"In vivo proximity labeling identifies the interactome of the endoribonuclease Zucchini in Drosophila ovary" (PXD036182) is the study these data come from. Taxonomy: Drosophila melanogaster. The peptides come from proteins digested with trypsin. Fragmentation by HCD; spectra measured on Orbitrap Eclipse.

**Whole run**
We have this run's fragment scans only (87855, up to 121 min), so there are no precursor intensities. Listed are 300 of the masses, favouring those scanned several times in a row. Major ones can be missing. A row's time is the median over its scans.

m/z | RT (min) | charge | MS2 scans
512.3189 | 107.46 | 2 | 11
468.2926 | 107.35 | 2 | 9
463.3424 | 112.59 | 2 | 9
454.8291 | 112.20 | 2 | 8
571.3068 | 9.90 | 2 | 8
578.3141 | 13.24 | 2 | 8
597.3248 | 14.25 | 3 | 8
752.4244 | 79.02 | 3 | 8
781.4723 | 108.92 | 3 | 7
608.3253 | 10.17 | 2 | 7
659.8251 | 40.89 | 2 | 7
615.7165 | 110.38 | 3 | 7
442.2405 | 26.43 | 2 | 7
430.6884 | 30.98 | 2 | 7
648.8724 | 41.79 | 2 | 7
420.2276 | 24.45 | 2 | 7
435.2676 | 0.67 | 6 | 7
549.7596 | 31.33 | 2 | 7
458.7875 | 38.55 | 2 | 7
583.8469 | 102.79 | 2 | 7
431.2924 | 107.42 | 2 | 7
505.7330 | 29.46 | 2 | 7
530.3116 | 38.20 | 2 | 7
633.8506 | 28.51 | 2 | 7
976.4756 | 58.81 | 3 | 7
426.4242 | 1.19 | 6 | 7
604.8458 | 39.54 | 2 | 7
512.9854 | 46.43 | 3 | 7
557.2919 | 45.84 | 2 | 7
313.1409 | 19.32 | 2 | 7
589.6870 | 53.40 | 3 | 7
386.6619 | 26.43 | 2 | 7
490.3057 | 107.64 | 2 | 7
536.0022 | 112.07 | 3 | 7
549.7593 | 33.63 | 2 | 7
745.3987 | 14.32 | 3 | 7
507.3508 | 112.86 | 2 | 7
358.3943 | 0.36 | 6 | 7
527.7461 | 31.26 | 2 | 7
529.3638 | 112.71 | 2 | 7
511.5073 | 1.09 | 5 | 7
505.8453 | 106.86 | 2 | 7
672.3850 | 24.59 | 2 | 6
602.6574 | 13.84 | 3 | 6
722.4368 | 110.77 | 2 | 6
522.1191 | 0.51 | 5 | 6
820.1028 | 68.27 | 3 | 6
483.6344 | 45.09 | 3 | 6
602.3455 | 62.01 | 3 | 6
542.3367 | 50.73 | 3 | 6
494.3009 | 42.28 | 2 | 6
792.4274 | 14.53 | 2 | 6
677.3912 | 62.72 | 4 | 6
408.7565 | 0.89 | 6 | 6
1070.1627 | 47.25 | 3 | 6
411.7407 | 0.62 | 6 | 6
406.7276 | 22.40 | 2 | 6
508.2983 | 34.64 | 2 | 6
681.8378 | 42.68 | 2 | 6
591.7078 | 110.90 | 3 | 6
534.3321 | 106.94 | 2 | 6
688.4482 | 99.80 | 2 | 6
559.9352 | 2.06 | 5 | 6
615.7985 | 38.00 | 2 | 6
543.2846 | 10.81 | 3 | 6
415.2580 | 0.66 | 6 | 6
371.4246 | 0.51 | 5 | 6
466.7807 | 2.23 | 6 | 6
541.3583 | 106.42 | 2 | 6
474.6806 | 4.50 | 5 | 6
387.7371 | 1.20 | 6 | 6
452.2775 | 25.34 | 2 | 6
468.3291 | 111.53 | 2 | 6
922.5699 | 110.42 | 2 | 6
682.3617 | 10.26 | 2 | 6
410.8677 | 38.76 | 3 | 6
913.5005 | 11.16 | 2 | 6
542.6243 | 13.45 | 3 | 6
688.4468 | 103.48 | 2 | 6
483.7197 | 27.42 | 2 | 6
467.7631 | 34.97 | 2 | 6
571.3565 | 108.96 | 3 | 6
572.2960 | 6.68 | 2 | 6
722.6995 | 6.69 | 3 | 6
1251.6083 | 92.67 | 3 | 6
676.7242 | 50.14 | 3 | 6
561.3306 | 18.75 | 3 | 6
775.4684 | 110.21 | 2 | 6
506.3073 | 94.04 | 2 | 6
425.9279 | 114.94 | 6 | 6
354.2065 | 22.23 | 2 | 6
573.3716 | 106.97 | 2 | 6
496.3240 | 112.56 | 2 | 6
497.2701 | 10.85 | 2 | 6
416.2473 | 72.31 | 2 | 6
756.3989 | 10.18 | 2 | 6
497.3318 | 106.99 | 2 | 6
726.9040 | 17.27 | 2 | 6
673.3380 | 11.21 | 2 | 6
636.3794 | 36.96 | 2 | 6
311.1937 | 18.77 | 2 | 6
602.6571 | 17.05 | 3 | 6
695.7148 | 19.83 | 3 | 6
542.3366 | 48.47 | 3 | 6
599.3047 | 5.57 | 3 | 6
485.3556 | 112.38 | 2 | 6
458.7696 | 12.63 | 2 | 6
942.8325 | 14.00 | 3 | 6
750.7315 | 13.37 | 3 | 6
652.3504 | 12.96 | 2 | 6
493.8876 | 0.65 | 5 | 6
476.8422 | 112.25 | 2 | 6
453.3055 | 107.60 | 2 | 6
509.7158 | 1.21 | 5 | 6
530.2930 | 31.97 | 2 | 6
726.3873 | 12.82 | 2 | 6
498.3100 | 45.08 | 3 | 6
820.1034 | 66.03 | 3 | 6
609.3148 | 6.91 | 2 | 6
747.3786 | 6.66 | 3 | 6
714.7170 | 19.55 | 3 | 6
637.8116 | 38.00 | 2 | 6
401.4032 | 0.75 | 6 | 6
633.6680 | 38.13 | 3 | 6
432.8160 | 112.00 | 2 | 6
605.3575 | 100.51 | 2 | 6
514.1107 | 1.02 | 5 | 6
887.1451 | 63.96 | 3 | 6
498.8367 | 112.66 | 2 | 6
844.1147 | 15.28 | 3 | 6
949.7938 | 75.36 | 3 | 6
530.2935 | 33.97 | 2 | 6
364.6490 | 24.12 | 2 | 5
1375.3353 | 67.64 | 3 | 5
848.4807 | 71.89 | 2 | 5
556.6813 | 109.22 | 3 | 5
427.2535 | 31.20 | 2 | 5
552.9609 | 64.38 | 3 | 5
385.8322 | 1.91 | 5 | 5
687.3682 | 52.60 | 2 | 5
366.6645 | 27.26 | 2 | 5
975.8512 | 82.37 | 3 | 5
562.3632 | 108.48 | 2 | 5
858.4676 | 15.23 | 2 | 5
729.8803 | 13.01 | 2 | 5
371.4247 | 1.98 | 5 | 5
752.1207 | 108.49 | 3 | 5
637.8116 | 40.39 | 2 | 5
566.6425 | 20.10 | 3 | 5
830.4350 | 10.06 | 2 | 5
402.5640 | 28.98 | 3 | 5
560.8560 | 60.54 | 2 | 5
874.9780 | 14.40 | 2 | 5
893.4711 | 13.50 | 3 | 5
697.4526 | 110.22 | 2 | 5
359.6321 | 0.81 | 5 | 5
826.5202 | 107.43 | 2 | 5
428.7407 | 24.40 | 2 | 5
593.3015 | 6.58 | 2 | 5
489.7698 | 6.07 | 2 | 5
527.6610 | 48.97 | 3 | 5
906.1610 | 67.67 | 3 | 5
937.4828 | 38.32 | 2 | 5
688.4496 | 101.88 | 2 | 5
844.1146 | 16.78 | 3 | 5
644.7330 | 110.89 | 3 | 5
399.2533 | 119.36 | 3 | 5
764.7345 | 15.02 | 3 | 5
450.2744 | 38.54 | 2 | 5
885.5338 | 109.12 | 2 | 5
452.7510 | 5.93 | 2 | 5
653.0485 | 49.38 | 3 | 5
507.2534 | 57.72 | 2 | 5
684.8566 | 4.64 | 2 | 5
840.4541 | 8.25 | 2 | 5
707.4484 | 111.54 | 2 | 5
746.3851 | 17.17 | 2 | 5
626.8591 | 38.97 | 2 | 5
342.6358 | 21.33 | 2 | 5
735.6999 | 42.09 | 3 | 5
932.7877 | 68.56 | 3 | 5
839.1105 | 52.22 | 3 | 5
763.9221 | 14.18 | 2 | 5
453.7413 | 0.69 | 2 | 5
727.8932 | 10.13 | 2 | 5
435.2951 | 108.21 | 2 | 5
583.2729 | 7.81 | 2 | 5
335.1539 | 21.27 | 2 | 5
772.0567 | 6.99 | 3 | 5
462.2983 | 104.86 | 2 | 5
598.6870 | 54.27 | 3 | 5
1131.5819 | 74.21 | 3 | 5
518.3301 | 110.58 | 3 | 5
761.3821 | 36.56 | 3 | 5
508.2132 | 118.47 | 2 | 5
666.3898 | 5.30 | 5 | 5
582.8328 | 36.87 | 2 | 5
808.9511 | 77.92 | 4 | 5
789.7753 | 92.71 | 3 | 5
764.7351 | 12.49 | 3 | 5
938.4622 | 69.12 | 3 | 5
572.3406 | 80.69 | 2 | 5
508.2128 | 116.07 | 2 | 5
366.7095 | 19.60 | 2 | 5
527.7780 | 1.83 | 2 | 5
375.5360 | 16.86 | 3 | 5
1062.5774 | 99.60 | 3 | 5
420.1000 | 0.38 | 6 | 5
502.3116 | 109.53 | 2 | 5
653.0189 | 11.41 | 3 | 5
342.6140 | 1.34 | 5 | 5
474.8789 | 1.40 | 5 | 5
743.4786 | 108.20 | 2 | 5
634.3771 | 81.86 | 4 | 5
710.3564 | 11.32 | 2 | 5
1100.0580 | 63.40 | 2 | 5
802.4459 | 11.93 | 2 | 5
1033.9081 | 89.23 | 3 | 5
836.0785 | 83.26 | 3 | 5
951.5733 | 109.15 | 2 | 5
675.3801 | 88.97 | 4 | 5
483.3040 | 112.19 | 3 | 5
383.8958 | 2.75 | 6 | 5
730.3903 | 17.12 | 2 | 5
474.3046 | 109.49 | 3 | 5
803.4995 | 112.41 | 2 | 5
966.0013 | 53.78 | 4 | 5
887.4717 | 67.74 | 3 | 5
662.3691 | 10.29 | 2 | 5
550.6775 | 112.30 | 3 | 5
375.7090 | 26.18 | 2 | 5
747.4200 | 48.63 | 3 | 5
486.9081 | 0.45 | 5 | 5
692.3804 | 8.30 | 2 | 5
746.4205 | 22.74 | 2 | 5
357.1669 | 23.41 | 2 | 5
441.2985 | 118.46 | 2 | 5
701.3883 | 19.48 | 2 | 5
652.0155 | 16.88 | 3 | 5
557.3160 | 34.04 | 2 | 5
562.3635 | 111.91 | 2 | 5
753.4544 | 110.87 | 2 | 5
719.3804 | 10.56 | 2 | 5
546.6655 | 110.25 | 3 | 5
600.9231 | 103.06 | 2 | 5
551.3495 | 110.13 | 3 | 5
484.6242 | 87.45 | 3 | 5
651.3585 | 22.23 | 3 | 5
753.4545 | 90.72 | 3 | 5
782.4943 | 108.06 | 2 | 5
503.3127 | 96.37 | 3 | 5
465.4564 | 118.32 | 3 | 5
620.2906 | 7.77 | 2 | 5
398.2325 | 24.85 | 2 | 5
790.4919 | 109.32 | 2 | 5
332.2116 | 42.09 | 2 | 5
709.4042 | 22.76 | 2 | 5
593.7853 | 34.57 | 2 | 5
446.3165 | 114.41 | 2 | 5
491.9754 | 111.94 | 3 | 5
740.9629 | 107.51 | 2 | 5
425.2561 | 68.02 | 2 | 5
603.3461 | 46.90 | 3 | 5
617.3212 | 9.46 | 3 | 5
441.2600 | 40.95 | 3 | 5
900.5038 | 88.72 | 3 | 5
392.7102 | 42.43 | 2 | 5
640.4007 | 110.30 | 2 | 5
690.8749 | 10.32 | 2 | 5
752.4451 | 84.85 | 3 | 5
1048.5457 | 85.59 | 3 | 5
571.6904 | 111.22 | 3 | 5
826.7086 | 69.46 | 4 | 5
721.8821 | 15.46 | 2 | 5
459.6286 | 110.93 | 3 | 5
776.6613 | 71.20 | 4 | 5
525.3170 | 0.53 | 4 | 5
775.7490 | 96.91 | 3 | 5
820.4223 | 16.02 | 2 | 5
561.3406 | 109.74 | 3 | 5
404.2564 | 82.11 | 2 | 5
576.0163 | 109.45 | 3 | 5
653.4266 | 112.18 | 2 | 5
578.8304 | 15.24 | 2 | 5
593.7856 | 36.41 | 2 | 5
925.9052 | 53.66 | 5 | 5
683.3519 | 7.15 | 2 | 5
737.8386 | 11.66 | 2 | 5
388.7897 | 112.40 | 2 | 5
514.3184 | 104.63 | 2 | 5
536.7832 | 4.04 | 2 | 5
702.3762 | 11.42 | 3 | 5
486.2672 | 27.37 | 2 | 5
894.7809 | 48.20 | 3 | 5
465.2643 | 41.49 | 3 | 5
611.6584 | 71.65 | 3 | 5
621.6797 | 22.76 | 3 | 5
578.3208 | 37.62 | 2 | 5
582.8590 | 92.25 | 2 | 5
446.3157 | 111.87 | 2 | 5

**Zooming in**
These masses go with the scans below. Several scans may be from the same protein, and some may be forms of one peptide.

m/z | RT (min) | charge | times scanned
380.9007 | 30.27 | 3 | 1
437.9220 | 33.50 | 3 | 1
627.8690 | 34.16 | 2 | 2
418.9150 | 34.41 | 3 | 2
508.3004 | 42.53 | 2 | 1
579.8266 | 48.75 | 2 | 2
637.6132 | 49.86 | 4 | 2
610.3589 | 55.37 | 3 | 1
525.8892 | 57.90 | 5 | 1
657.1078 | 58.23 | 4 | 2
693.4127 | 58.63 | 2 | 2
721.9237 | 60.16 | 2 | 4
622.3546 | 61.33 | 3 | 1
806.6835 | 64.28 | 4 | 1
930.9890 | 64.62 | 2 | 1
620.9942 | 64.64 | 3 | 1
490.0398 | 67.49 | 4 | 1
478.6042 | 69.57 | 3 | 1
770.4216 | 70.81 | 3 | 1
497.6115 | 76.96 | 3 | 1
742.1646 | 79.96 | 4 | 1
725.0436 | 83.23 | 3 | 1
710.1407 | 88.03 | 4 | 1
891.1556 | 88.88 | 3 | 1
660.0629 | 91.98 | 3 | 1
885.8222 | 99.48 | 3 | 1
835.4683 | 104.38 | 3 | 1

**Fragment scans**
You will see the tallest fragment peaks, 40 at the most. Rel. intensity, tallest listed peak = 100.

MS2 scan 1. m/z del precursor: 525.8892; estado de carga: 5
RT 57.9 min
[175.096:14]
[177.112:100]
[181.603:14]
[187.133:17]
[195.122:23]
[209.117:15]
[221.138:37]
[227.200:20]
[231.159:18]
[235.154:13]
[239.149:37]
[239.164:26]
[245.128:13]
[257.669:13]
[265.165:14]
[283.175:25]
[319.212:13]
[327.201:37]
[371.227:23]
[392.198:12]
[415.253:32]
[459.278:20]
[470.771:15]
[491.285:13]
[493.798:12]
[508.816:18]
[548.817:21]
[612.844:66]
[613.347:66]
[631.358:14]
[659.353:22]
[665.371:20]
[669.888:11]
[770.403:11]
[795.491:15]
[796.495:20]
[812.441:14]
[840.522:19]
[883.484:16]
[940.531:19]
Proposed peptide: YNQILRIEEEIGAGVKFAGKSFR
Match confidence: low, 60%
Other candidates: something else (low, 40%)
Protein: Enolase (Eno, P15007), if the peptide is right
Fragment ions:
  613.347 y12++ iso1
  612.844 y12++
  548.817 y10++
  665.371 y6+
  940.531 y8+
  470.771 y8++
  812.441 y7+

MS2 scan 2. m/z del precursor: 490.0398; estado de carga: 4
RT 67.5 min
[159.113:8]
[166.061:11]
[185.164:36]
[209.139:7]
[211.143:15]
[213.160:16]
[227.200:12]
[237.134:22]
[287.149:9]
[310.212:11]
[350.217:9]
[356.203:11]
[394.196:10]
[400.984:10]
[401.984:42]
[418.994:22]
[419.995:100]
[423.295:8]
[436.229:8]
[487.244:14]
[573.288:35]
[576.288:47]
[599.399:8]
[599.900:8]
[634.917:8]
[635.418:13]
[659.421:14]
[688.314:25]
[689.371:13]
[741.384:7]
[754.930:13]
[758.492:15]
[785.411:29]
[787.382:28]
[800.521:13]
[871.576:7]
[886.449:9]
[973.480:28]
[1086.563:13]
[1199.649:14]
Proposed peptide: VIVHPLVLLSVVDHFNR
Match confidence: high, 99%
Protein: 26S proteasome non-ATPase regulatory subunit 7 (Rpn8, P26270)
Fragment ions:
  185.164 a2+
  573.288 y4+
  973.480 y8+
  787.382 y6+
  688.314 y5+
  237.134 internal-VH
  213.160 b2+
  758.492 b7+
  211.143 internal-PL
  659.421 b6+
  1199.649 y10+
  487.244 y8++
  635.418 b12++
  1086.563 y9+
  754.930 y13++
  310.212 internal-PLV
  394.196 y6++
  287.149 y4++
  350.217 internal-IVH
  886.449 y7+
  436.229 y3+
  423.295 internal-PLVL
  209.139 internal-VH-CO
  871.576 b8+

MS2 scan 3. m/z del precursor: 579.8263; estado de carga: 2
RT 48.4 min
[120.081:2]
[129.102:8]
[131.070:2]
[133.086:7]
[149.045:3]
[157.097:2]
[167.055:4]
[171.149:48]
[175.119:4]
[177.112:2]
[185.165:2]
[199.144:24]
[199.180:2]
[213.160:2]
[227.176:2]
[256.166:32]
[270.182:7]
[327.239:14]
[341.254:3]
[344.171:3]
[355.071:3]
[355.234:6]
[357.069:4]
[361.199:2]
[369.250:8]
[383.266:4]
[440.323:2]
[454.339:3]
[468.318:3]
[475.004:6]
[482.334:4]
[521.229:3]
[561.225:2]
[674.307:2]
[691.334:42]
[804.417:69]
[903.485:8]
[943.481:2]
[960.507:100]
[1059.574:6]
Proposed peptide: VVGVLLGC[Carbamidomethyl]WR
Match confidence: high, 99%
Protein: 26S proteasome non-ATPase regulatory subunit 7 (Rpn8, P26270)
Fragment ions:
  960.507 y8+
  804.417 y6+
  171.149 a2+
  691.334 y5+
  256.166 b3+
  199.144 b2+
  327.239 a4+
  129.102 internal-VG-CO
  903.485 y7+
  369.250 internal-VGVL
  270.182 internal-GVL
  355.234 b4+
  1059.574 y9+
  175.119 y1+
  383.266 internal-GVLL
  521.229 y3+
  468.318 b5+
  344.171 y2-NH3+
  361.199 y2+
  185.165 internal-VL-CO
  213.160 internal-VL
  561.225 y4-NH3+
  943.481 y8-NH3+
  157.097 internal-VG
  674.307 y5-NH3+
  199.180 internal-LL-CO
  227.176 internal-LL
  440.323 a5+

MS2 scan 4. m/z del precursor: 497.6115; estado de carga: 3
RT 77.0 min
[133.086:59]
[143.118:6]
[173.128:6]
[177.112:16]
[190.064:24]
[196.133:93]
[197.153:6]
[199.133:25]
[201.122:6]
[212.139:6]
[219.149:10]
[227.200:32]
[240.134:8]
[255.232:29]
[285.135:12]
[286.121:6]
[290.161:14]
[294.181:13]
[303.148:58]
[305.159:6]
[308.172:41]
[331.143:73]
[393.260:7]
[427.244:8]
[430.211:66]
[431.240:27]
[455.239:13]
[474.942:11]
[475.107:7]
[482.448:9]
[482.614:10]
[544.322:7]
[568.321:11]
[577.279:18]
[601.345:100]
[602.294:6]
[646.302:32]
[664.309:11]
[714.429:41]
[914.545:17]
Proposed peptide: [Carbamidomethyl]-C[Carbamidomethyl]LVFSLIGLHFK
Match confidence: medium, 75%
Other candidates: something else (very low, 25%)
Protein: Protein mago nashi (mago, P49028), if the peptide is right
Fragment ions:
  601.345 y5+
  331.143 b2+
  430.211 b3+
  303.148 a2+
  714.429 y6+
  308.172 internal-GLH
  646.302 b5-H2O+
  431.240 y3+
  190.064 a1+
  577.279 b4+
  914.545 y8+
  294.181 y2+
  455.239 internal-GLHF
  285.135 internal-HF
  664.309 b5+
  544.322 y4+
  201.122 internal-SL
  173.128 internal-SL-CO

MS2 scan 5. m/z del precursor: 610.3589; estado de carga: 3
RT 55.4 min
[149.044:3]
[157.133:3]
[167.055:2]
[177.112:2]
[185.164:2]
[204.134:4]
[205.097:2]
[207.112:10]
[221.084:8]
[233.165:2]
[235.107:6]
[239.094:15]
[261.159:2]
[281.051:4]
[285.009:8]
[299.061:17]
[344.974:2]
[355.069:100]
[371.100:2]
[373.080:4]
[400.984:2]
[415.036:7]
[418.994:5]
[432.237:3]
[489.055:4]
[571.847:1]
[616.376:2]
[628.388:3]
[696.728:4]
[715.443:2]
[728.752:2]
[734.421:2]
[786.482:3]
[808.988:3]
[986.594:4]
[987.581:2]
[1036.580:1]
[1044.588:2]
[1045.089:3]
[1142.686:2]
Proposed peptide: FGANAILGVSLAVAKAGAAK
Match confidence: fairly high, 90%
Protein: Enolase (Eno, P15007)
Fragment ions:
  986.594 y11+
  628.388 y14++
  786.482 y9+
  616.376 y7+
  205.097 b2+
  715.443 y8+
  1142.686 y13+
  571.847 y13++

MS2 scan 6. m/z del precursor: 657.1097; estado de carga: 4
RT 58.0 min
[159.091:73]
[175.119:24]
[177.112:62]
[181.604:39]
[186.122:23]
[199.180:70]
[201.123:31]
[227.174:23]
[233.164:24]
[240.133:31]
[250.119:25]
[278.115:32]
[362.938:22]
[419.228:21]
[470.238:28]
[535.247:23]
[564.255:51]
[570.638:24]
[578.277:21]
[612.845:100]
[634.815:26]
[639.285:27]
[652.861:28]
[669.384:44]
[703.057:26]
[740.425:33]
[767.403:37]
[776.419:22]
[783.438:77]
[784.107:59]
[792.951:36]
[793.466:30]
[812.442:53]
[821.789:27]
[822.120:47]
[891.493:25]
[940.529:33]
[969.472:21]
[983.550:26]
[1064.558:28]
Proposed peptide: YNQILRIEEEIGAGVKFAGKSFR
Match confidence: fairly high, 90%
Protein: Enolase (Eno, P15007)
Fragment ions:
  612.845 y12++
  783.438 y21+++
  812.442 y7+
  669.384 y13++
  940.529 y8+
  278.115 b2+
  652.861 precursor-NH3++++
  703.057 y19+++
  250.119 a2+
  175.119 y1+

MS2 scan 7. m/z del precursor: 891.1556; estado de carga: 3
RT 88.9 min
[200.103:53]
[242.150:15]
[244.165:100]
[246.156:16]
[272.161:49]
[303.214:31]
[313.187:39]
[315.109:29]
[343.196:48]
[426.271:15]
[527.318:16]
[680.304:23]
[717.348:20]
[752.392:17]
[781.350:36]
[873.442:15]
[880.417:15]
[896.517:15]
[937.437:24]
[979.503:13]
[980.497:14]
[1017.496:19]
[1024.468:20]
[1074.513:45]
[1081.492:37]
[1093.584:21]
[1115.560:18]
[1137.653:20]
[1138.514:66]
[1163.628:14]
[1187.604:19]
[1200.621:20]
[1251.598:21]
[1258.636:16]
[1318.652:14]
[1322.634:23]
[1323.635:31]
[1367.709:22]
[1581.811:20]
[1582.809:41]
Proposed peptide: AQLLTAGAGLLGALVAIGGSGVTSAM[Oxidation]EAR
Match confidence: high, 99%
Protein: Zinc transporter ZIP13 homolog (Zip99C, Q9VAF0)
Fragment ions:
  1138.514 y12+
  200.103 b2+
  343.196 internal-LTAG
  1074.513 y12-CH4SO+
  313.187 b3+
  1081.492 y11+
  781.350 y7+
  1323.635 y14+ iso1
  937.437 y9+
  1322.634 y14+
  680.304 y6+
  1251.598 y13+
  717.348 y7-CH4SO+
  1137.653 b13+
  1024.468 y10+
  1187.604 y13-CH4SO+
  1017.496 y11-CH4SO+
  527.318 b5+
  246.156 y2+
  1258.636 y14-CH4SO+
  242.150 internal-QL
  896.517 b10+
  426.271 b4+
  873.442 y9-CH4SO+
  880.417 y8+

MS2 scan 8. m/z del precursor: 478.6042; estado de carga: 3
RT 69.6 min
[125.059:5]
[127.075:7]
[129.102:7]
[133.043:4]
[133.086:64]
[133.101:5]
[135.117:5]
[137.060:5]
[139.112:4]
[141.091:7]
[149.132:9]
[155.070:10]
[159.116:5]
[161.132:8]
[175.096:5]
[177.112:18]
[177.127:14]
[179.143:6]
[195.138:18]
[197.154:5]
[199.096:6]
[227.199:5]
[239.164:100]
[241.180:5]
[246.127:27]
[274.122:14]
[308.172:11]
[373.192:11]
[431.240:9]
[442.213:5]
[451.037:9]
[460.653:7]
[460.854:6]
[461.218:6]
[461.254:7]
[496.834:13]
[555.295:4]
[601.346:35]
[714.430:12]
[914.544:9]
Proposed peptide: C[Carbamidomethyl]LVFSLIGLHFK
Match confidence: high, 99%
Protein: Protein mago nashi (mago, P49028)
Fragment ions:
  601.346 y5+
  246.127 a2+
  274.122 b2+
  714.430 y6+
  373.192 b3+
  308.172 internal-GLH
  914.544 y8+
  431.240 y3+
  129.102 y1-H2O+
  133.043 a1+

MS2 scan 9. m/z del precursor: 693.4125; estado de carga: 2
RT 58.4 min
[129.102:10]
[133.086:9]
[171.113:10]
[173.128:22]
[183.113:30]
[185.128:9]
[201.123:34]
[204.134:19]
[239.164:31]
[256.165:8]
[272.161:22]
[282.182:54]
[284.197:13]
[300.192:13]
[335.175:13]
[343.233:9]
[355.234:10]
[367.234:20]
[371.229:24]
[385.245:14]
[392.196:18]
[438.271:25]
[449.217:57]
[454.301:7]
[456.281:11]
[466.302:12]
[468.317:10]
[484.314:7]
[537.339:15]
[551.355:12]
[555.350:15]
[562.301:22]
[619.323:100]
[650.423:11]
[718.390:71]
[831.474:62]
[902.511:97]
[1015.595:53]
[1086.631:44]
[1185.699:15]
Proposed peptide: VTVALALVGIGGMGK
Match confidence: high, 99%
Protein: Cytochrome c oxidase subunit 7A, mitochondrial (COX7A, Q9VHS2)
Fragment ions:
  619.323 y7+
  902.511 y10+
  718.390 y8+
  831.474 y9+
  449.217 y5+
  282.182 b3-H2O+
  1015.595 y11+
  1086.631 y12+
  201.123 b2+
  183.113 b2-H2O+
  371.229 b4+
  173.128 a2+
  562.301 y6+
  272.161 internal-TVA
  204.134 y2+
  392.196 y4+
  1185.699 y13+
  537.339 b6-H2O+
  555.350 b6+
  385.245 internal-TVAL
  284.197 internal-VAL
  300.192 b3+
  335.175 y3+
  466.302 b5-H2O+
  650.423 b7-H2O+
  355.234 internal-VALA
  129.102 y1-H2O+
  171.113 internal-VA
  185.128 internal-AL
  343.233 a4+
  256.165 internal-ALA
  484.314 b5+

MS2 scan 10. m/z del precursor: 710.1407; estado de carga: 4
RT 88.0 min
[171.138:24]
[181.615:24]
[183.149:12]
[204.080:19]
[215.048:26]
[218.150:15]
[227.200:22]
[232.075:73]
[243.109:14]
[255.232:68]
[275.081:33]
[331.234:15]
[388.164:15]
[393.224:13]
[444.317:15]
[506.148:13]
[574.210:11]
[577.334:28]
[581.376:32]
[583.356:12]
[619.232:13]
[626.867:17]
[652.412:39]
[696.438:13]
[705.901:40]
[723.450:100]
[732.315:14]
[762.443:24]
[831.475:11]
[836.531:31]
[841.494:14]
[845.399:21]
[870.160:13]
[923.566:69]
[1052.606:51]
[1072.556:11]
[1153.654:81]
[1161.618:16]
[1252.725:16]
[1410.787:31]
Proposed peptide: AC[Carbamidomethyl]NC[Carbamidomethyl]LLLKVNQIGTVTESIAAHLLAK
Match confidence: high, 99%
Protein: Enolase (Eno, P15007)
Fragment ions:
  723.450 y7+
  1153.654 y11+
  232.075 b2+
  923.566 y9+
  1052.606 y10+
  705.901 y14++
  652.412 y6+
  275.081 internal-C[Carbamidomethyl]N
  581.376 y5+
  1410.787 y14+
  836.531 y8+
  577.334 y11++
  762.443 y15++
  845.399 b7+
  204.080 a2+
  626.867 y12++
  1252.725 y12+
  331.234 y3+
  388.164 internal-NC[Carbamidomethyl]L
  444.317 y4+
  218.150 y2+
  732.315 b6+
  243.109 internal-NQ
  619.232 b5+
  506.148 b4+
  393.224 internal-IAAH
  1072.556 b9+
  831.475 y23+++

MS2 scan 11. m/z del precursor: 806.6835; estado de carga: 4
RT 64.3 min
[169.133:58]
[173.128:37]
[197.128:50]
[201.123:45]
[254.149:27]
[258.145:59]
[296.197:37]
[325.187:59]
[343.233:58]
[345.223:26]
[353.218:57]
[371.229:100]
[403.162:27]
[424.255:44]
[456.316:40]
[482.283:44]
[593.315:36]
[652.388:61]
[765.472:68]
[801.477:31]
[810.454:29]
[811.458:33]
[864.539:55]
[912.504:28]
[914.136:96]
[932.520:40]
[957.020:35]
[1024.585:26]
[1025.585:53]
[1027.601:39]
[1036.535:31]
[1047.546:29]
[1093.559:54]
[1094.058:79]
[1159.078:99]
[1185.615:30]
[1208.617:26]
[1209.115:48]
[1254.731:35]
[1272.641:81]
Proposed peptide: ISLGLPVGAVMNC[Carbamidomethyl]ADNTGAKNLYVIAVHGIR
Match confidence: high, 99%
Protein: Large ribosomal subunit protein uL14 (RpL23, P48159)
Fragment ions:
  371.229 b4+
  1159.078 y21++
  914.136 y26+++
  1272.641 y24++
  1094.058 y20++ iso1
  765.472 y7+
  652.388 y6+
  325.187 internal-PVGA
  258.145 internal-SLG
  343.233 a4+
  169.133 internal-PV-CO
  353.218 b4-H2O+
  864.539 y8+
  1093.559 y20++
  197.128 internal-PV
  1209.115 y22++ iso1
  201.123 b2+
  424.255 y8-NH3++
  482.283 y4+
  1027.601 y9+
  173.128 a2+
  296.197 b3-H2O+
  1254.731 y11+
  1036.535 y19++
  254.149 internal-PVG
  345.223 y3+
  1208.617 y22++

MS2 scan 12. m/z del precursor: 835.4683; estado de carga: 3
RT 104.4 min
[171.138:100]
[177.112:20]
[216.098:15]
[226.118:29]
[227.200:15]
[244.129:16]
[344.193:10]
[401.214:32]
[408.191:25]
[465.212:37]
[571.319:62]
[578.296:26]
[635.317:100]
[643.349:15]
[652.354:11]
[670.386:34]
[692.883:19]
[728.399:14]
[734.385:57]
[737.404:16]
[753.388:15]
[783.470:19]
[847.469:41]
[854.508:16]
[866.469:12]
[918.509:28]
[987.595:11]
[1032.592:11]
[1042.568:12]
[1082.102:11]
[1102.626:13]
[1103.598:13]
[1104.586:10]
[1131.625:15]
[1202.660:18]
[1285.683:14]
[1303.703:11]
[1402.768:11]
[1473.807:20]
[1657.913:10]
Proposed peptide: GSVVDNVLYRVTVALALVGIGGM[Oxidation]GK
Match confidence: high, 99%
Protein: Cytochrome c oxidase subunit 7A, mitochondrial (COX7A, Q9VHS2)
Fragment ions:
  635.317 y7+
  571.319 y7-CH4SO+
  734.385 y8+
  847.469 y9+
  465.212 y5+
  670.386 y8-CH4SO+
  401.214 y5-CH4SO+
  226.118 b3-H2O+
  918.509 y10+
  578.296 y6+
  408.191 y4+
  1473.807 b14+
  692.883 b13-H2O++
  783.470 y9-CH4SO+
  1202.660 b11+
  244.129 b3+
  737.404 b14++
  854.508 y10-CH4SO+
  643.349 b12-H2O++
  728.399 b14-H2O++
  1285.683 b12-H2O+
  1102.626 y12+
  1402.768 b13+
  652.354 b12++
  1303.703 b12+
  1657.913 b16+
  344.193 y4-CH4SO+

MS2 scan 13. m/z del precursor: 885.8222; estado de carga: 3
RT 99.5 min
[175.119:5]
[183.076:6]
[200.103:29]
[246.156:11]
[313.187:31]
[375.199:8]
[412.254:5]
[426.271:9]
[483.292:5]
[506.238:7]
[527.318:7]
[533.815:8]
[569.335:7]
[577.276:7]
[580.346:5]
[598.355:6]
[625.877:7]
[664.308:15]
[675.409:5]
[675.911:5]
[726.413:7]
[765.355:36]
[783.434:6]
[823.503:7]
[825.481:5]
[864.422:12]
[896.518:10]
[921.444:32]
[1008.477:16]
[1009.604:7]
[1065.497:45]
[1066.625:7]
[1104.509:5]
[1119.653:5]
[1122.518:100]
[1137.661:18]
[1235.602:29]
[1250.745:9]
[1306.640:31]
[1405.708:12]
Relative to scan 7, this peptide measures about 16.00 Da lighter. Shared peaks include that scan's b2+, b3+, b4+, b5+, b10+, b13+ and y2+. Shifted by that mass: scan 7's y6+ to 664.308, y7+ to 765.355, y8+ to 864.422, y9+ to 921.444, y10+ to 1008.477.
Proposed peptide: AQLLTAGAGLLGALVAIGGSGVTSAMEAR
Match confidence: high, 99%
Protein: Zinc transporter ZIP13 homolog (Zip99C, Q9VAF0)
Fragment ions:
  1122.518 y12+
  1065.497 y11+
  765.355 y7+
  921.444 y9+
  1306.640 y14+
  313.187 b3+
  1235.602 y13+
  200.103 b2+
  1137.661 b13+
  1008.477 y10+
  664.308 y6+
  864.422 y8+
  1405.708 y15+
  246.156 y2+
  896.518 b10+
  1250.745 b14+
  426.271 b4+
  375.199 y3+
  527.318 b5+
  726.413 b8+
  1009.604 b11+
  1066.625 b12+
  506.238 y4+
  577.276 y5+
  183.076 b2-NH3+
  783.434 b9+
  598.355 b6+
  1104.509 y12-H2O+
  1119.653 b13-H2O+
  175.119 y1+
  580.346 b6-H2O+

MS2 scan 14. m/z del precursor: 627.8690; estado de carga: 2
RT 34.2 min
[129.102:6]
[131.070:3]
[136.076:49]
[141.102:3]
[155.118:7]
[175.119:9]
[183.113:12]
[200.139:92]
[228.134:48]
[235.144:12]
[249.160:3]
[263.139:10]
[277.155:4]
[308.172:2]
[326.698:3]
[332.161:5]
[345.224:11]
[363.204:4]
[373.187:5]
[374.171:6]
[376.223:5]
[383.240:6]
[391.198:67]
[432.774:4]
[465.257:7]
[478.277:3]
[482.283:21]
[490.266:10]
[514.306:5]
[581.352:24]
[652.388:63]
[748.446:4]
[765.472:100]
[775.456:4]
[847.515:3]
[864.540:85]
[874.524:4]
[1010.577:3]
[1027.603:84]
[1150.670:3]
Against scan 11, this peptide measures about 1968.98 Da lighter. The peaks in common include that scan's y3+, y4+, y6+, y7+, y8+ and y9+.
Proposed peptide: NLYVIAVHGIR
Match confidence: high, 99%
Protein: Large ribosomal subunit protein uL14 (RpL23, P48159)
Fragment ions:
  765.472 y7+
  200.139 a2+
  864.540 y8+
  1027.603 y9+
  391.198 b3+
  652.388 y6+
  136.076 immonium Y
  228.134 b2+
  581.352 y5+
  482.283 y4+
  235.144 internal-YV-CO
  345.224 y3+
  490.266 b4+
  263.139 internal-YV
  175.119 y1+
  465.257 y4-NH3+
  383.240 y7++
  374.171 b3-NH3+
  373.187 b3-H2O+
  514.306 y9++
  376.223 internal-LYV
  748.446 y7-NH3+
  277.155 internal-LY
  363.204 a3+
  432.774 y8++
  1010.577 y9-NH3+
  847.515 y8-NH3+
  326.698 y6++
  249.160 internal-LY-CO
  308.172 internal-AVH

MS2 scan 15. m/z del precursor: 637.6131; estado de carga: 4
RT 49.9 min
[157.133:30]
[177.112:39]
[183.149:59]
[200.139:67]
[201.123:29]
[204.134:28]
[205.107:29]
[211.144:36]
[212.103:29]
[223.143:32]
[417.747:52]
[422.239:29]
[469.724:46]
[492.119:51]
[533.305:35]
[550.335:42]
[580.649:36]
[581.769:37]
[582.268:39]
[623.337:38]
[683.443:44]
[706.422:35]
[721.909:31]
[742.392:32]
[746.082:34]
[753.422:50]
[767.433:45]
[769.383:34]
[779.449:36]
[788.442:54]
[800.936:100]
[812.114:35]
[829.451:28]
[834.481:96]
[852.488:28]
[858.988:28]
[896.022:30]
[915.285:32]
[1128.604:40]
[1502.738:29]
Proposed peptide: LAKYNQILRIEEEIGAGVKFAGK
Match confidence: fairly high, 90%
Protein: Enolase (Eno, P15007)
Fragment ions:
  800.936 b13++
  834.481 y9+
  788.442 y21+++
  417.747 y9++
  550.335 y5+
  706.422 y7+
  812.114 y22+++
  533.305 y5-NH3+
  157.133 a2+
  422.239 y4+
  858.988 y16++
  204.134 y2+

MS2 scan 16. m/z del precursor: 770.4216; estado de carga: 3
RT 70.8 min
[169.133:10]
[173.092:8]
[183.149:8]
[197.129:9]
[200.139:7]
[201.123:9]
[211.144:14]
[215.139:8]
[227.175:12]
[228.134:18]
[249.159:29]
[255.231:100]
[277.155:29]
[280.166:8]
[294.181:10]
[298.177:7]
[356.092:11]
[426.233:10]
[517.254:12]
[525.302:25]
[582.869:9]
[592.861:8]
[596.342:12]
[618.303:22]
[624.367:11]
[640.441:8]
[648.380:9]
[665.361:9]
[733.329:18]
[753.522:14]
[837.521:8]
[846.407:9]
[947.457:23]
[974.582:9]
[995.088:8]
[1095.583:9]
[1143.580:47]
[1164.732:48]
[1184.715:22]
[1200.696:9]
Proposed peptide: SGLPAGSLAVSILPVTLDTPMNR
Match confidence: fairly high, 90%
Protein: Dihydropteridine reductase (Dhpr, Q9VSU6)
Fragment ions:
  1143.580 y10+
  947.457 y8+
  618.303 y5+
  733.329 y6+
  517.254 y4+
  426.233 b5+
  665.361 b8-H2O+
  846.407 y7+
  280.166 internal-PVT-H2O
  298.177 internal-PVT

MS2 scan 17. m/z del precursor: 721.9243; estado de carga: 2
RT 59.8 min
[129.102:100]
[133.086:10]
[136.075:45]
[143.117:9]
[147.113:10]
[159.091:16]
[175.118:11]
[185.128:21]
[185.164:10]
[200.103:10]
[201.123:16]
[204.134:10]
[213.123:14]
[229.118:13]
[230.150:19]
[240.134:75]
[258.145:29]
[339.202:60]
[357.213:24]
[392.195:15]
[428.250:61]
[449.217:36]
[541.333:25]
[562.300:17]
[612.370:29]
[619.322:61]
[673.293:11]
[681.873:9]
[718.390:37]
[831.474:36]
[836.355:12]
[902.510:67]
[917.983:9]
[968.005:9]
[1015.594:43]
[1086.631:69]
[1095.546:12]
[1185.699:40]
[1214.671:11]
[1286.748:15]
Against scan 9, the neutral mass is about 57.02 Da heavier. Shared peaks include that scan's y6+, y7+, y8+, y9+, y10+, y11+, y12+ and y13+. Moved by the same mass: that scan's b2+ to 258.145, b3+ to 357.213, b4+ to 428.250, b5+ to 541.333, b6+ to 612.370.
Proposed peptide: [Carbamidomethyl]-VTVALALVGIGGMGK
Match confidence: fairly high, 85%
Other candidates: something else (very low, 15%)
Protein: Cytochrome c oxidase subunit 7A, mitochondrial (COX7A, Q9VHS2)
Fragment ions:
  129.102 a1+
  240.134 b2-H2O+
  1086.631 y12+
  902.510 y10+
  428.250 b4+
  619.322 y7+
  339.202 b3-H2O+
  1015.594 y11+
  1185.699 y13+
  718.390 y8+
  831.474 y9+
  449.217 y5+
  612.370 b6+
  258.145 b2+
  541.333 b5+
  357.213 b3+
  185.128 internal-AL
  230.150 a2+
  562.300 y6+
  201.123 internal-TV
  1286.748 y14+
  392.195 y4+
  204.134 y2+
  147.113 y1+

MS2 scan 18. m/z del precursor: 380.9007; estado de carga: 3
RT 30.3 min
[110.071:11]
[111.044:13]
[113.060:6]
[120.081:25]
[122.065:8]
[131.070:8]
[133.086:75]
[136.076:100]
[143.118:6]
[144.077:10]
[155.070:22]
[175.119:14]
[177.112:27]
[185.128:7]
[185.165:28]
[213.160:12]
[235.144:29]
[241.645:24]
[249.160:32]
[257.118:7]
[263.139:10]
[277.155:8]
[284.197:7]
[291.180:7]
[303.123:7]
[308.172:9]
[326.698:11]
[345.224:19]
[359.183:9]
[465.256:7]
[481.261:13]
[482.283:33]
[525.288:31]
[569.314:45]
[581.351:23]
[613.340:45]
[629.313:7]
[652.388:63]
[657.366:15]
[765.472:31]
Against scan 14, the neutral mass is about 114.04 Da lighter. Shared peaks include that scan's y1+, y3+, y4+, y5+, y6+, y6++ and y7+. Shifted by that mass: scan 14's b3+ to 277.155 (b2+ here).
Proposed peptide: LYVIAVHGIR
Match confidence: high, 99%
Protein: Large ribosomal subunit protein uL14 (RpL23, P48159)
Fragment ions:
  136.076 immonium Y
  652.388 y6+
  482.283 y4+
  249.160 a2+
  765.472 y7+
  235.144 internal-YV-CO
  185.165 internal-VI-CO
  241.645 y4++
  581.351 y5+
  345.224 y3+
  175.119 y1+
  213.160 internal-VI
  326.698 y6++
  110.071 immonium H
  263.139 internal-YV
  308.172 internal-AVH
  277.155 b2+
  465.256 y4-NH3+
  284.197 internal-VIA
  185.128 internal-IA
  291.180 y5++

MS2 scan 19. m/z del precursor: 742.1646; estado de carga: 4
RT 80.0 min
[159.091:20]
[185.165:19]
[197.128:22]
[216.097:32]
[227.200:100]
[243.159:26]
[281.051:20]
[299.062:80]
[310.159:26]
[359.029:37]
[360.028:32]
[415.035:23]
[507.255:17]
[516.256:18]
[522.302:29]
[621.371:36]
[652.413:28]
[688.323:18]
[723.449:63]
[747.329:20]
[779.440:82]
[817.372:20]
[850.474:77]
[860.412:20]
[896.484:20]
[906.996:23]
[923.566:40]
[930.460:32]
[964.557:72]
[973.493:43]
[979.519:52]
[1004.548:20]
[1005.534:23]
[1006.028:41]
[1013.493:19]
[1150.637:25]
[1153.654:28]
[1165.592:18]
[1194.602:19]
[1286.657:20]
Against scan 10, this peptide measures about 128.10 Da heavier. Recurring here: scan 10's y6+, y7+, y9+ and y11+. Moved by the same mass: scan 10's b5+ to 747.329 (b6+ here), b6+ to 860.412 (b7+ here), b7+ to 973.493 (b8+ here).
Proposed peptide: KAC[Carbamidomethyl]NC[Carbamidomethyl]LLLKVNQIGTVTESIAAHLLAK
Match confidence: fairly high, 90%
Protein: Enolase (Eno, P15007)
Fragment ions:
  723.449 y7+
  973.493 b8+
  923.566 y9+
  1153.654 y11+
  652.413 y6+
  906.996 b16++
  747.329 b6+
  860.412 b7+
Likely interfering peptide: IVGGSYTSALQWPFVVAIYR/3 at m/z 743.07, with y4+ 522.302, y5+ 621.371, y8+ 964.557, y9+ 1150.637

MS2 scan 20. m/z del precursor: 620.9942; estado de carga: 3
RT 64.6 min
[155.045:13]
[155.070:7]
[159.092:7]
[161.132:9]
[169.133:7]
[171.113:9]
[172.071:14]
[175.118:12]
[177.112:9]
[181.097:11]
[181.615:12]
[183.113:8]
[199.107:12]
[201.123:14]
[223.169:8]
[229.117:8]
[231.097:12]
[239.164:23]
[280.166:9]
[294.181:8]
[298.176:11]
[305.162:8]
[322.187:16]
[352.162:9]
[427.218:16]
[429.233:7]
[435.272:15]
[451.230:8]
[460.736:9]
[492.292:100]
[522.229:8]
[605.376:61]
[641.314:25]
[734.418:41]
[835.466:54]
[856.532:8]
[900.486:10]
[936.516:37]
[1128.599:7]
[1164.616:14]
Proposed peptide: GNPTVEVDLTTELGLFR
Match confidence: high, 99%
Protein: Enolase (Eno, P15007)
Fragment ions:
  492.292 y4+
  605.376 y5+
  835.466 y7+
  734.418 y6+
  936.516 y8+
  641.314 internal-PTVEVD
  427.218 internal-PTVE
  322.187 y2+
  435.272 y3+
  201.123 internal-TV
  1164.616 y10+
  172.071 b2+
  155.045 b2-NH3+
  175.118 y1+
  199.107 internal-PT
  231.097 internal-TE
  298.176 internal-PTV
  181.097 internal-PT-H2O
  280.166 internal-PTV-H2O
  171.113 internal-LG
  352.162 b4-H2O+
  305.162 y2-NH3+
  229.117 internal-VE
  183.113 internal-TV-H2O
  451.230 b5-H2O+
  429.233 internal-TVEV

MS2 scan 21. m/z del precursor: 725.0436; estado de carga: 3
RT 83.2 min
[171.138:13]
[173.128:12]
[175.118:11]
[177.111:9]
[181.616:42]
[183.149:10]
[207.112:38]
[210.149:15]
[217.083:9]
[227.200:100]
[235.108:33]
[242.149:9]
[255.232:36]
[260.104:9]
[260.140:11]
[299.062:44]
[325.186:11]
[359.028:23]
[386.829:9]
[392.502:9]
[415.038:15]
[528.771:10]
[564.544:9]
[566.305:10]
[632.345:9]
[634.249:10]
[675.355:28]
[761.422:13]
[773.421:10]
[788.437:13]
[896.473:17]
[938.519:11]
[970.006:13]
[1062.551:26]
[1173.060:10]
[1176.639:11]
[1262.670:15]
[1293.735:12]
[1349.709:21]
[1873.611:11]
Proposed peptide: SFFSEIISSISDVKLSNSGR
Match confidence: fairly high, 90%
Protein: Protein phosphatase PP2A 55 kDa regulatory subunit (tws, P36872)
Fragment ions:
  207.112 a2+
  235.108 b2+
  675.355 y13++
  1062.551 y10+
  1349.709 y13+
  896.473 y17++
  1262.670 y12+
  970.006 y18++
  788.437 y15++
  761.422 y7+
  175.118 y1+

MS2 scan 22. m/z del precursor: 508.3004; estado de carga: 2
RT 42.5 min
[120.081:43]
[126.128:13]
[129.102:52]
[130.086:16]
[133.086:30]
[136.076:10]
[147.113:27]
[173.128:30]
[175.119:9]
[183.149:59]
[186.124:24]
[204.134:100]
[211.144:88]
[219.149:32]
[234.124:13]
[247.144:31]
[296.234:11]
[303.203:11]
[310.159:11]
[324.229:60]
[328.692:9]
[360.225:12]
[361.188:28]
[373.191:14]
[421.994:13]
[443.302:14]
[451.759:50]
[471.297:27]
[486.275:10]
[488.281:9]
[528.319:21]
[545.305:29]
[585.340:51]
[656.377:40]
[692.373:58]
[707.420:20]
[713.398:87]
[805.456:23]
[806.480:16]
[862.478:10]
Proposed peptide: LFVQAGPVGK
Match confidence: high, 99%
Protein: Splicing factor 3B subunit 4 (Spx, Q24534)
Fragment ions:
  204.134 y2+
  713.398 b7+
  129.102 y1-H2O+
  451.759 y9++
  120.081 immonium F
  656.377 y7+
  147.113 y1+
  186.124 y2-H2O+
  528.319 y6+
  130.086 y1-NH3+
  360.225 b3+
  303.203 y3+
  488.281 b4+
  328.692 y7++

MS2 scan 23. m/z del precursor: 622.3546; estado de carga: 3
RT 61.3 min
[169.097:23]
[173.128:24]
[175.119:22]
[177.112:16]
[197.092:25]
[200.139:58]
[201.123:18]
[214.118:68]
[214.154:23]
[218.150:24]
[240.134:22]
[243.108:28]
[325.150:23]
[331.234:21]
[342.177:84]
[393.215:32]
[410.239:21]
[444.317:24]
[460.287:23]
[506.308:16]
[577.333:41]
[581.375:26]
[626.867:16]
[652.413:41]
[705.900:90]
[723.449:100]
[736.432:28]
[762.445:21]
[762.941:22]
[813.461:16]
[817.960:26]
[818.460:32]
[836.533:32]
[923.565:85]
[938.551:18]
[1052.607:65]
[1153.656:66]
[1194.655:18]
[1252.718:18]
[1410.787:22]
Against scan 10, this peptide measures about 972.49 Da lighter. Recurring here: that scan's y10+, y11+, y11++, y12+, y12++, y14+, y14++ and y15++.
Proposed peptide: VNQIGTVTESIAAHLLAK
Match confidence: high, 99%
Protein: Enolase (Eno, P15007)
Fragment ions:
  723.449 y7+
  705.900 y14++
  923.565 y9+
  342.177 b3+
  214.118 b2+
  1153.656 y11+
  1052.607 y10+
  200.139 y2-H2O+
  577.333 y11++
  652.413 y6+
  836.533 y8+
  818.460 y16-NH3++ iso1
  243.108 internal-NQ
  817.960 y16-NH3++
  581.375 y5+
  197.092 b2-NH3+
  444.317 y4+
  218.150 y2+
  325.150 b3-NH3+
  762.941 y15++ iso1
  1410.787 y14+
  762.445 y15++
  331.234 y3+
  1252.718 y12+
  201.123 y2-NH3+
  626.867 y12++

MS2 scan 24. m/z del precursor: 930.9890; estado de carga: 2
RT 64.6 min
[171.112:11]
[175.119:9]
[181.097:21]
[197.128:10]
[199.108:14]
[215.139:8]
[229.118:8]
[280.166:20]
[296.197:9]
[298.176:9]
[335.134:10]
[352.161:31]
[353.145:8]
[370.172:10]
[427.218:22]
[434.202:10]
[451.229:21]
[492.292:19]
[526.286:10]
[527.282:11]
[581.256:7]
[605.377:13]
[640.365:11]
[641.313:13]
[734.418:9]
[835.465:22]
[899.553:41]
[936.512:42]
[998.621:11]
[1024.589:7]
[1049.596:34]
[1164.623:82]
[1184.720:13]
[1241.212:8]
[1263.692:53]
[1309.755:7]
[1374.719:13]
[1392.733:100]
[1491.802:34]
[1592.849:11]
Same neutral mass as scan 20, in a different charge state and at about the same time. Recurring here: scan 20's y1+, y4+, y5+, y6+, y7+, y8+ and y10+.
Proposed peptide: GNPTVEVDLTTELGLFR
Match confidence: high, 99%
Protein: Enolase (Eno, P15007)
Fragment ions:
  1392.733 y12+
  1164.623 y10+
  1263.692 y11+
  936.512 y8+
  1049.596 y9+
  1491.802 y13+
  352.161 b4-H2O+
  835.465 y7+
  427.218 internal-PTVE
  451.229 b5-H2O+
  181.097 internal-PT-H2O
  280.166 internal-PTV-H2O
  492.292 y4+
  199.108 internal-PT
  605.377 y5+
  1374.719 y12-H2O+
  641.313 internal-PTVEVD
  171.112 internal-LG
  1592.849 y14+
  197.128 internal-LT-H2O
  526.286 internal-PTVEV
  370.172 b4+
  734.418 y6+
  298.176 internal-PTV
  175.119 y1+
  229.118 internal-VE
  353.145 b4-NH3+
  215.139 internal-LT
  581.256 b6-NH3+

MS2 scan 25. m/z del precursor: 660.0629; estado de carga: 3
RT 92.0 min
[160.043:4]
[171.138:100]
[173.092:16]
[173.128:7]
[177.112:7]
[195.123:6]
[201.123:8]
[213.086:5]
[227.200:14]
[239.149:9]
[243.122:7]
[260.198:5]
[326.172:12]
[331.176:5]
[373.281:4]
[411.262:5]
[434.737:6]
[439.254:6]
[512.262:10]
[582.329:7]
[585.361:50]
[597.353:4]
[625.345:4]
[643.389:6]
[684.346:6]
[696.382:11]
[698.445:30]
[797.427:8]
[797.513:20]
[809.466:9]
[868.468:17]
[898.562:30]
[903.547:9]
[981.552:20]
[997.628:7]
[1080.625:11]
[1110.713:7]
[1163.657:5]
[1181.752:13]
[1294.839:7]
Proposed peptide: TAGGFLHIALVTVLPDLLK
Match confidence: high, 99%
Protein: Zinc transporter ZIP13 homolog (Zip99C, Q9VAF0)
Fragment ions:
  585.361 y5+
  898.562 y8+
  698.445 y6+
  797.513 y7+
  981.552 b10+
  868.468 b9+
  173.092 b2+
  1181.752 y11+
  326.172 internal-LPD
  1080.625 b11+
  903.547 y17++
  797.427 b8+
  201.123 internal-VT
  173.128 internal-VT-CO
  1294.839 y12+
  997.628 y9+
  1110.713 y10+
  582.329 b12-H2O++
  434.737 b9++
  439.254 internal-LPDL
  684.346 b7+
  1163.657 b12-H2O+
  411.262 internal-TVLP
  213.086 internal-PD
  260.198 y2+
  373.281 y3+

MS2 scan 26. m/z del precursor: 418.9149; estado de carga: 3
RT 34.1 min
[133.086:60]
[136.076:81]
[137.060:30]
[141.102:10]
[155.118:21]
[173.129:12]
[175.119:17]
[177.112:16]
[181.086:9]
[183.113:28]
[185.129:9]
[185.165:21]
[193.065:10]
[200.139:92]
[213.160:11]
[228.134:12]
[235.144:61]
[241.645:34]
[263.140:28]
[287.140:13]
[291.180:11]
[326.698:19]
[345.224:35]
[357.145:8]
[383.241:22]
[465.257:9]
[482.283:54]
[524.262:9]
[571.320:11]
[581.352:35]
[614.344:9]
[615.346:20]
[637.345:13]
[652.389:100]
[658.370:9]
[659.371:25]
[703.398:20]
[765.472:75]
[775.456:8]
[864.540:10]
Same neutral mass as scan 14, in a different charge state and at about the same time. The peaks in common include scan 14's y3+, y4+, y5+, y6+, y6++, y7+, y7++ and y8+.
Proposed peptide: NLYVIAVHGIR
Match confidence: high, 99%
Protein: Large ribosomal subunit protein uL14 (RpL23, P48159)
Fragment ions:
  652.389 y6+
  200.139 a2+
  136.076 immonium Y
  765.472 y7+
  235.144 internal-YV-CO
  482.283 y4+
  581.352 y5+
  345.224 y3+
  241.645 y4++
  263.140 internal-YV
  383.241 y7++
  185.165 internal-VI-CO
  326.698 y6++
  175.119 y1+
  228.134 b2+
  291.180 y5++
  213.160 internal-VI
  864.540 y8+
  185.129 internal-IA
  465.257 y4-NH3+

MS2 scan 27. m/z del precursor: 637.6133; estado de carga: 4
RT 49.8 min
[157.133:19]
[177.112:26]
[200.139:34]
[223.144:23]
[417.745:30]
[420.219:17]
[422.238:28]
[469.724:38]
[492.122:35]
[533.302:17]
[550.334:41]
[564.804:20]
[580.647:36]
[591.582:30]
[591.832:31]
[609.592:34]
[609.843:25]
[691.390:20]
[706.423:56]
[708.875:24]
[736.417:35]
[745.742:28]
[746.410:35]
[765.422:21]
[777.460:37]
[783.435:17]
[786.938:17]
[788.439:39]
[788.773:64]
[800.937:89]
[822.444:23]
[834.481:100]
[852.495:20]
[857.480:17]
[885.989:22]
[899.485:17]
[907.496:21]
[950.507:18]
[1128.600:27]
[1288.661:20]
The same precursor as scan 15 and at about the same time. The peaks in common include that scan's b13++, y4+, y5+, y7+, y9+, y9++ and y21+++.
Proposed peptide: LAKYNQILRIEEEIGAGVKFAGK
Match confidence: fairly high, 90%
Protein: Enolase (Eno, P15007)
Fragment ions:
  834.481 y9+
  800.937 b13++
  788.773 y21+++ iso1
  706.423 y7+
  550.334 y5+
  788.439 y21+++
  777.460 y8+
  736.417 b12++
  200.139 internal-AK
  591.832 y21++++ iso1
  591.582 y21++++
  417.745 y9++
  745.742 y20+++
  422.238 y4+
  885.989 b15++
  691.390 y19+++
  157.133 a2+
  857.480 b14++
  533.302 y5-NH3+

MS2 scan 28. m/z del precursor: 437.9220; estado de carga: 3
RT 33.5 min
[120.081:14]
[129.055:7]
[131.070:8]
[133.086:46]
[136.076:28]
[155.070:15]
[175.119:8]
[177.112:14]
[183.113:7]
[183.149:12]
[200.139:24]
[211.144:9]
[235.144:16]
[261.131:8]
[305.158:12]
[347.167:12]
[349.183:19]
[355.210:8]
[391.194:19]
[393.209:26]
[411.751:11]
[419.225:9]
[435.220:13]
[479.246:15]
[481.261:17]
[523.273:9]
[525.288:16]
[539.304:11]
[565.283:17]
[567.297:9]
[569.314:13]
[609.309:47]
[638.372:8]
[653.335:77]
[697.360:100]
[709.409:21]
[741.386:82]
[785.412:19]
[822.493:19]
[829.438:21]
Against scan 14, this peptide measures about 57.02 Da heavier. The peaks in common include that scan's b3+ and y1+. Moved by the same mass, divided by the ion's charge: scan 14's y4+ to 539.304, y5+ to 638.372, y6+ to 709.409, y6++ to 355.210, y7+ to 822.493.
Proposed peptide: NLYVIAVH[Carbamidomethyl]GIR
Match confidence: medium, 70%
Other candidates: something else (very low, 30%)
Protein: Large ribosomal subunit protein uL14 (RpL23, P48159), if the peptide is right
Fragment ions:
  136.076 immonium Y
  200.139 a2+
  709.409 y6+
  822.493 y7+
  391.194 b3+
  411.751 y7++
  539.304 y4+
  175.119 y1+
  355.210 y6++
  638.372 y5+

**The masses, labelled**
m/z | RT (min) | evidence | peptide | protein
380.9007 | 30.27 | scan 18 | LYVIAVHGIR | RpL23
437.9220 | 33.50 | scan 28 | NLYVIAVH[Carbamidomethyl]GIR (uncertain) | RpL23, if the peptide is right
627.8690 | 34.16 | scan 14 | NLYVIAVHGIR | RpL23
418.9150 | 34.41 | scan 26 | NLYVIAVHGIR | RpL23
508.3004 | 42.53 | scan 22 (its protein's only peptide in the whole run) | LFVQAGPVGK | Spx (rests on one peptide)
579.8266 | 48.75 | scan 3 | VVGVLLGC[Carbamidomethyl]WR | Rpn8
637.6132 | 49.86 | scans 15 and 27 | LAKYNQILRIEEEIGAGVKFAGK | Eno
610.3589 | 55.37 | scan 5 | FGANAILGVSLAVAKAGAAK | Eno
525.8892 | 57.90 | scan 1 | YNQILRIEEEIGAGVKFAGKSFR (uncertain) | Eno, if the peptide is right
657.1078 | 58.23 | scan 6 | YNQILRIEEEIGAGVKFAGKSFR | Eno
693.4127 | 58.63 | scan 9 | VTVALALVGIGGMGK | COX7A
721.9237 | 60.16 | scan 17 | [Carbamidomethyl]-VTVALALVGIGGMGK | COX7A
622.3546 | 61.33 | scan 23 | VNQIGTVTESIAAHLLAK | Eno
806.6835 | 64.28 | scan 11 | ISLGLPVGAVMNC[Carbamidomethyl]ADNTGAKNLYVIAVHGIR | RpL23
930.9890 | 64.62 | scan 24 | GNPTVEVDLTTELGLFR | Eno
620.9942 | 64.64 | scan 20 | GNPTVEVDLTTELGLFR | Eno
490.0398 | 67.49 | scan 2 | VIVHPLVLLSVVDHFNR | Rpn8
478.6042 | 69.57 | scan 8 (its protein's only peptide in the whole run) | C[Carbamidomethyl]LVFSLIGLHFK | mago (rests on one peptide)
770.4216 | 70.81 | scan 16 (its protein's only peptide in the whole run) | SGLPAGSLAVSILPVTLDTPMNR | Dhpr (rests on one peptide)
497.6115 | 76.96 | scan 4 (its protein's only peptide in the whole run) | [Carbamidomethyl]-C[Carbamidomethyl]LVFSLIGLHFK (uncertain) | mago, if the peptide is right (rests on one peptide)
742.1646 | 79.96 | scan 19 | KAC[Carbamidomethyl]NC[Carbamidomethyl]LLLKVNQIGTVTESIAAHLLAK | Eno
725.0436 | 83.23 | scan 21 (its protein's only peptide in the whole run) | SFFSEIISSISDVKLSNSGR | tws (rests on one peptide)
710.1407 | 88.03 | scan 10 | AC[Carbamidomethyl]NC[Carbamidomethyl]LLLKVNQIGTVTESIAAHLLAK | Eno
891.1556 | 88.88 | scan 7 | AQLLTAGAGLLGALVAIGGSGVTSAM[Oxidation]EAR | Zip99C
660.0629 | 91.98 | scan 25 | TAGGFLHIALVTVLPDLLK | Zip99C
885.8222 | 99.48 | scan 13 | AQLLTAGAGLLGALVAIGGSGVTSAMEAR | Zip99C
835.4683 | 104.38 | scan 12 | GSVVDNVLYRVTVALALVGIGGM[Oxidation]GK | COX7A

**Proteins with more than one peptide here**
- Scans 2 and 3: 2 peptides of 26S proteasome non-ATPase regulatory subunit 7 (Rpn8, P26270). These scans cover residues 11-27 and 37-46 of its 338 residues.
- Scans 5, 6, 10, 15, 19, 20, 23, 24 and 27: 7 peptides of Enolase (Eno, P15007). These scans cover residues 83-99, 173-192, 403-429 and 472-497 of its 500 residues. Scan 1 may belong here too.
- Scans 7, 13 and 25: 2 peptides of Zinc transporter ZIP13 homolog (Zip99C, Q9VAF0). These scans cover residues 271-299 and 307-325 of its 355 residues.
- Scans 9, 12 and 17: 2 peptides of Cytochrome c oxidase subunit 7A, mitochondrial (COX7A, Q9VHS2). These scans cover residues 54-78 of its 89 residues.
- Scans 11, 14, 18 and 26: 3 peptides of Large ribosomal subunit protein uL14 (RpL23, P48159). These scans cover residues 16-46 of its 140 residues. Scan 28 may belong here too.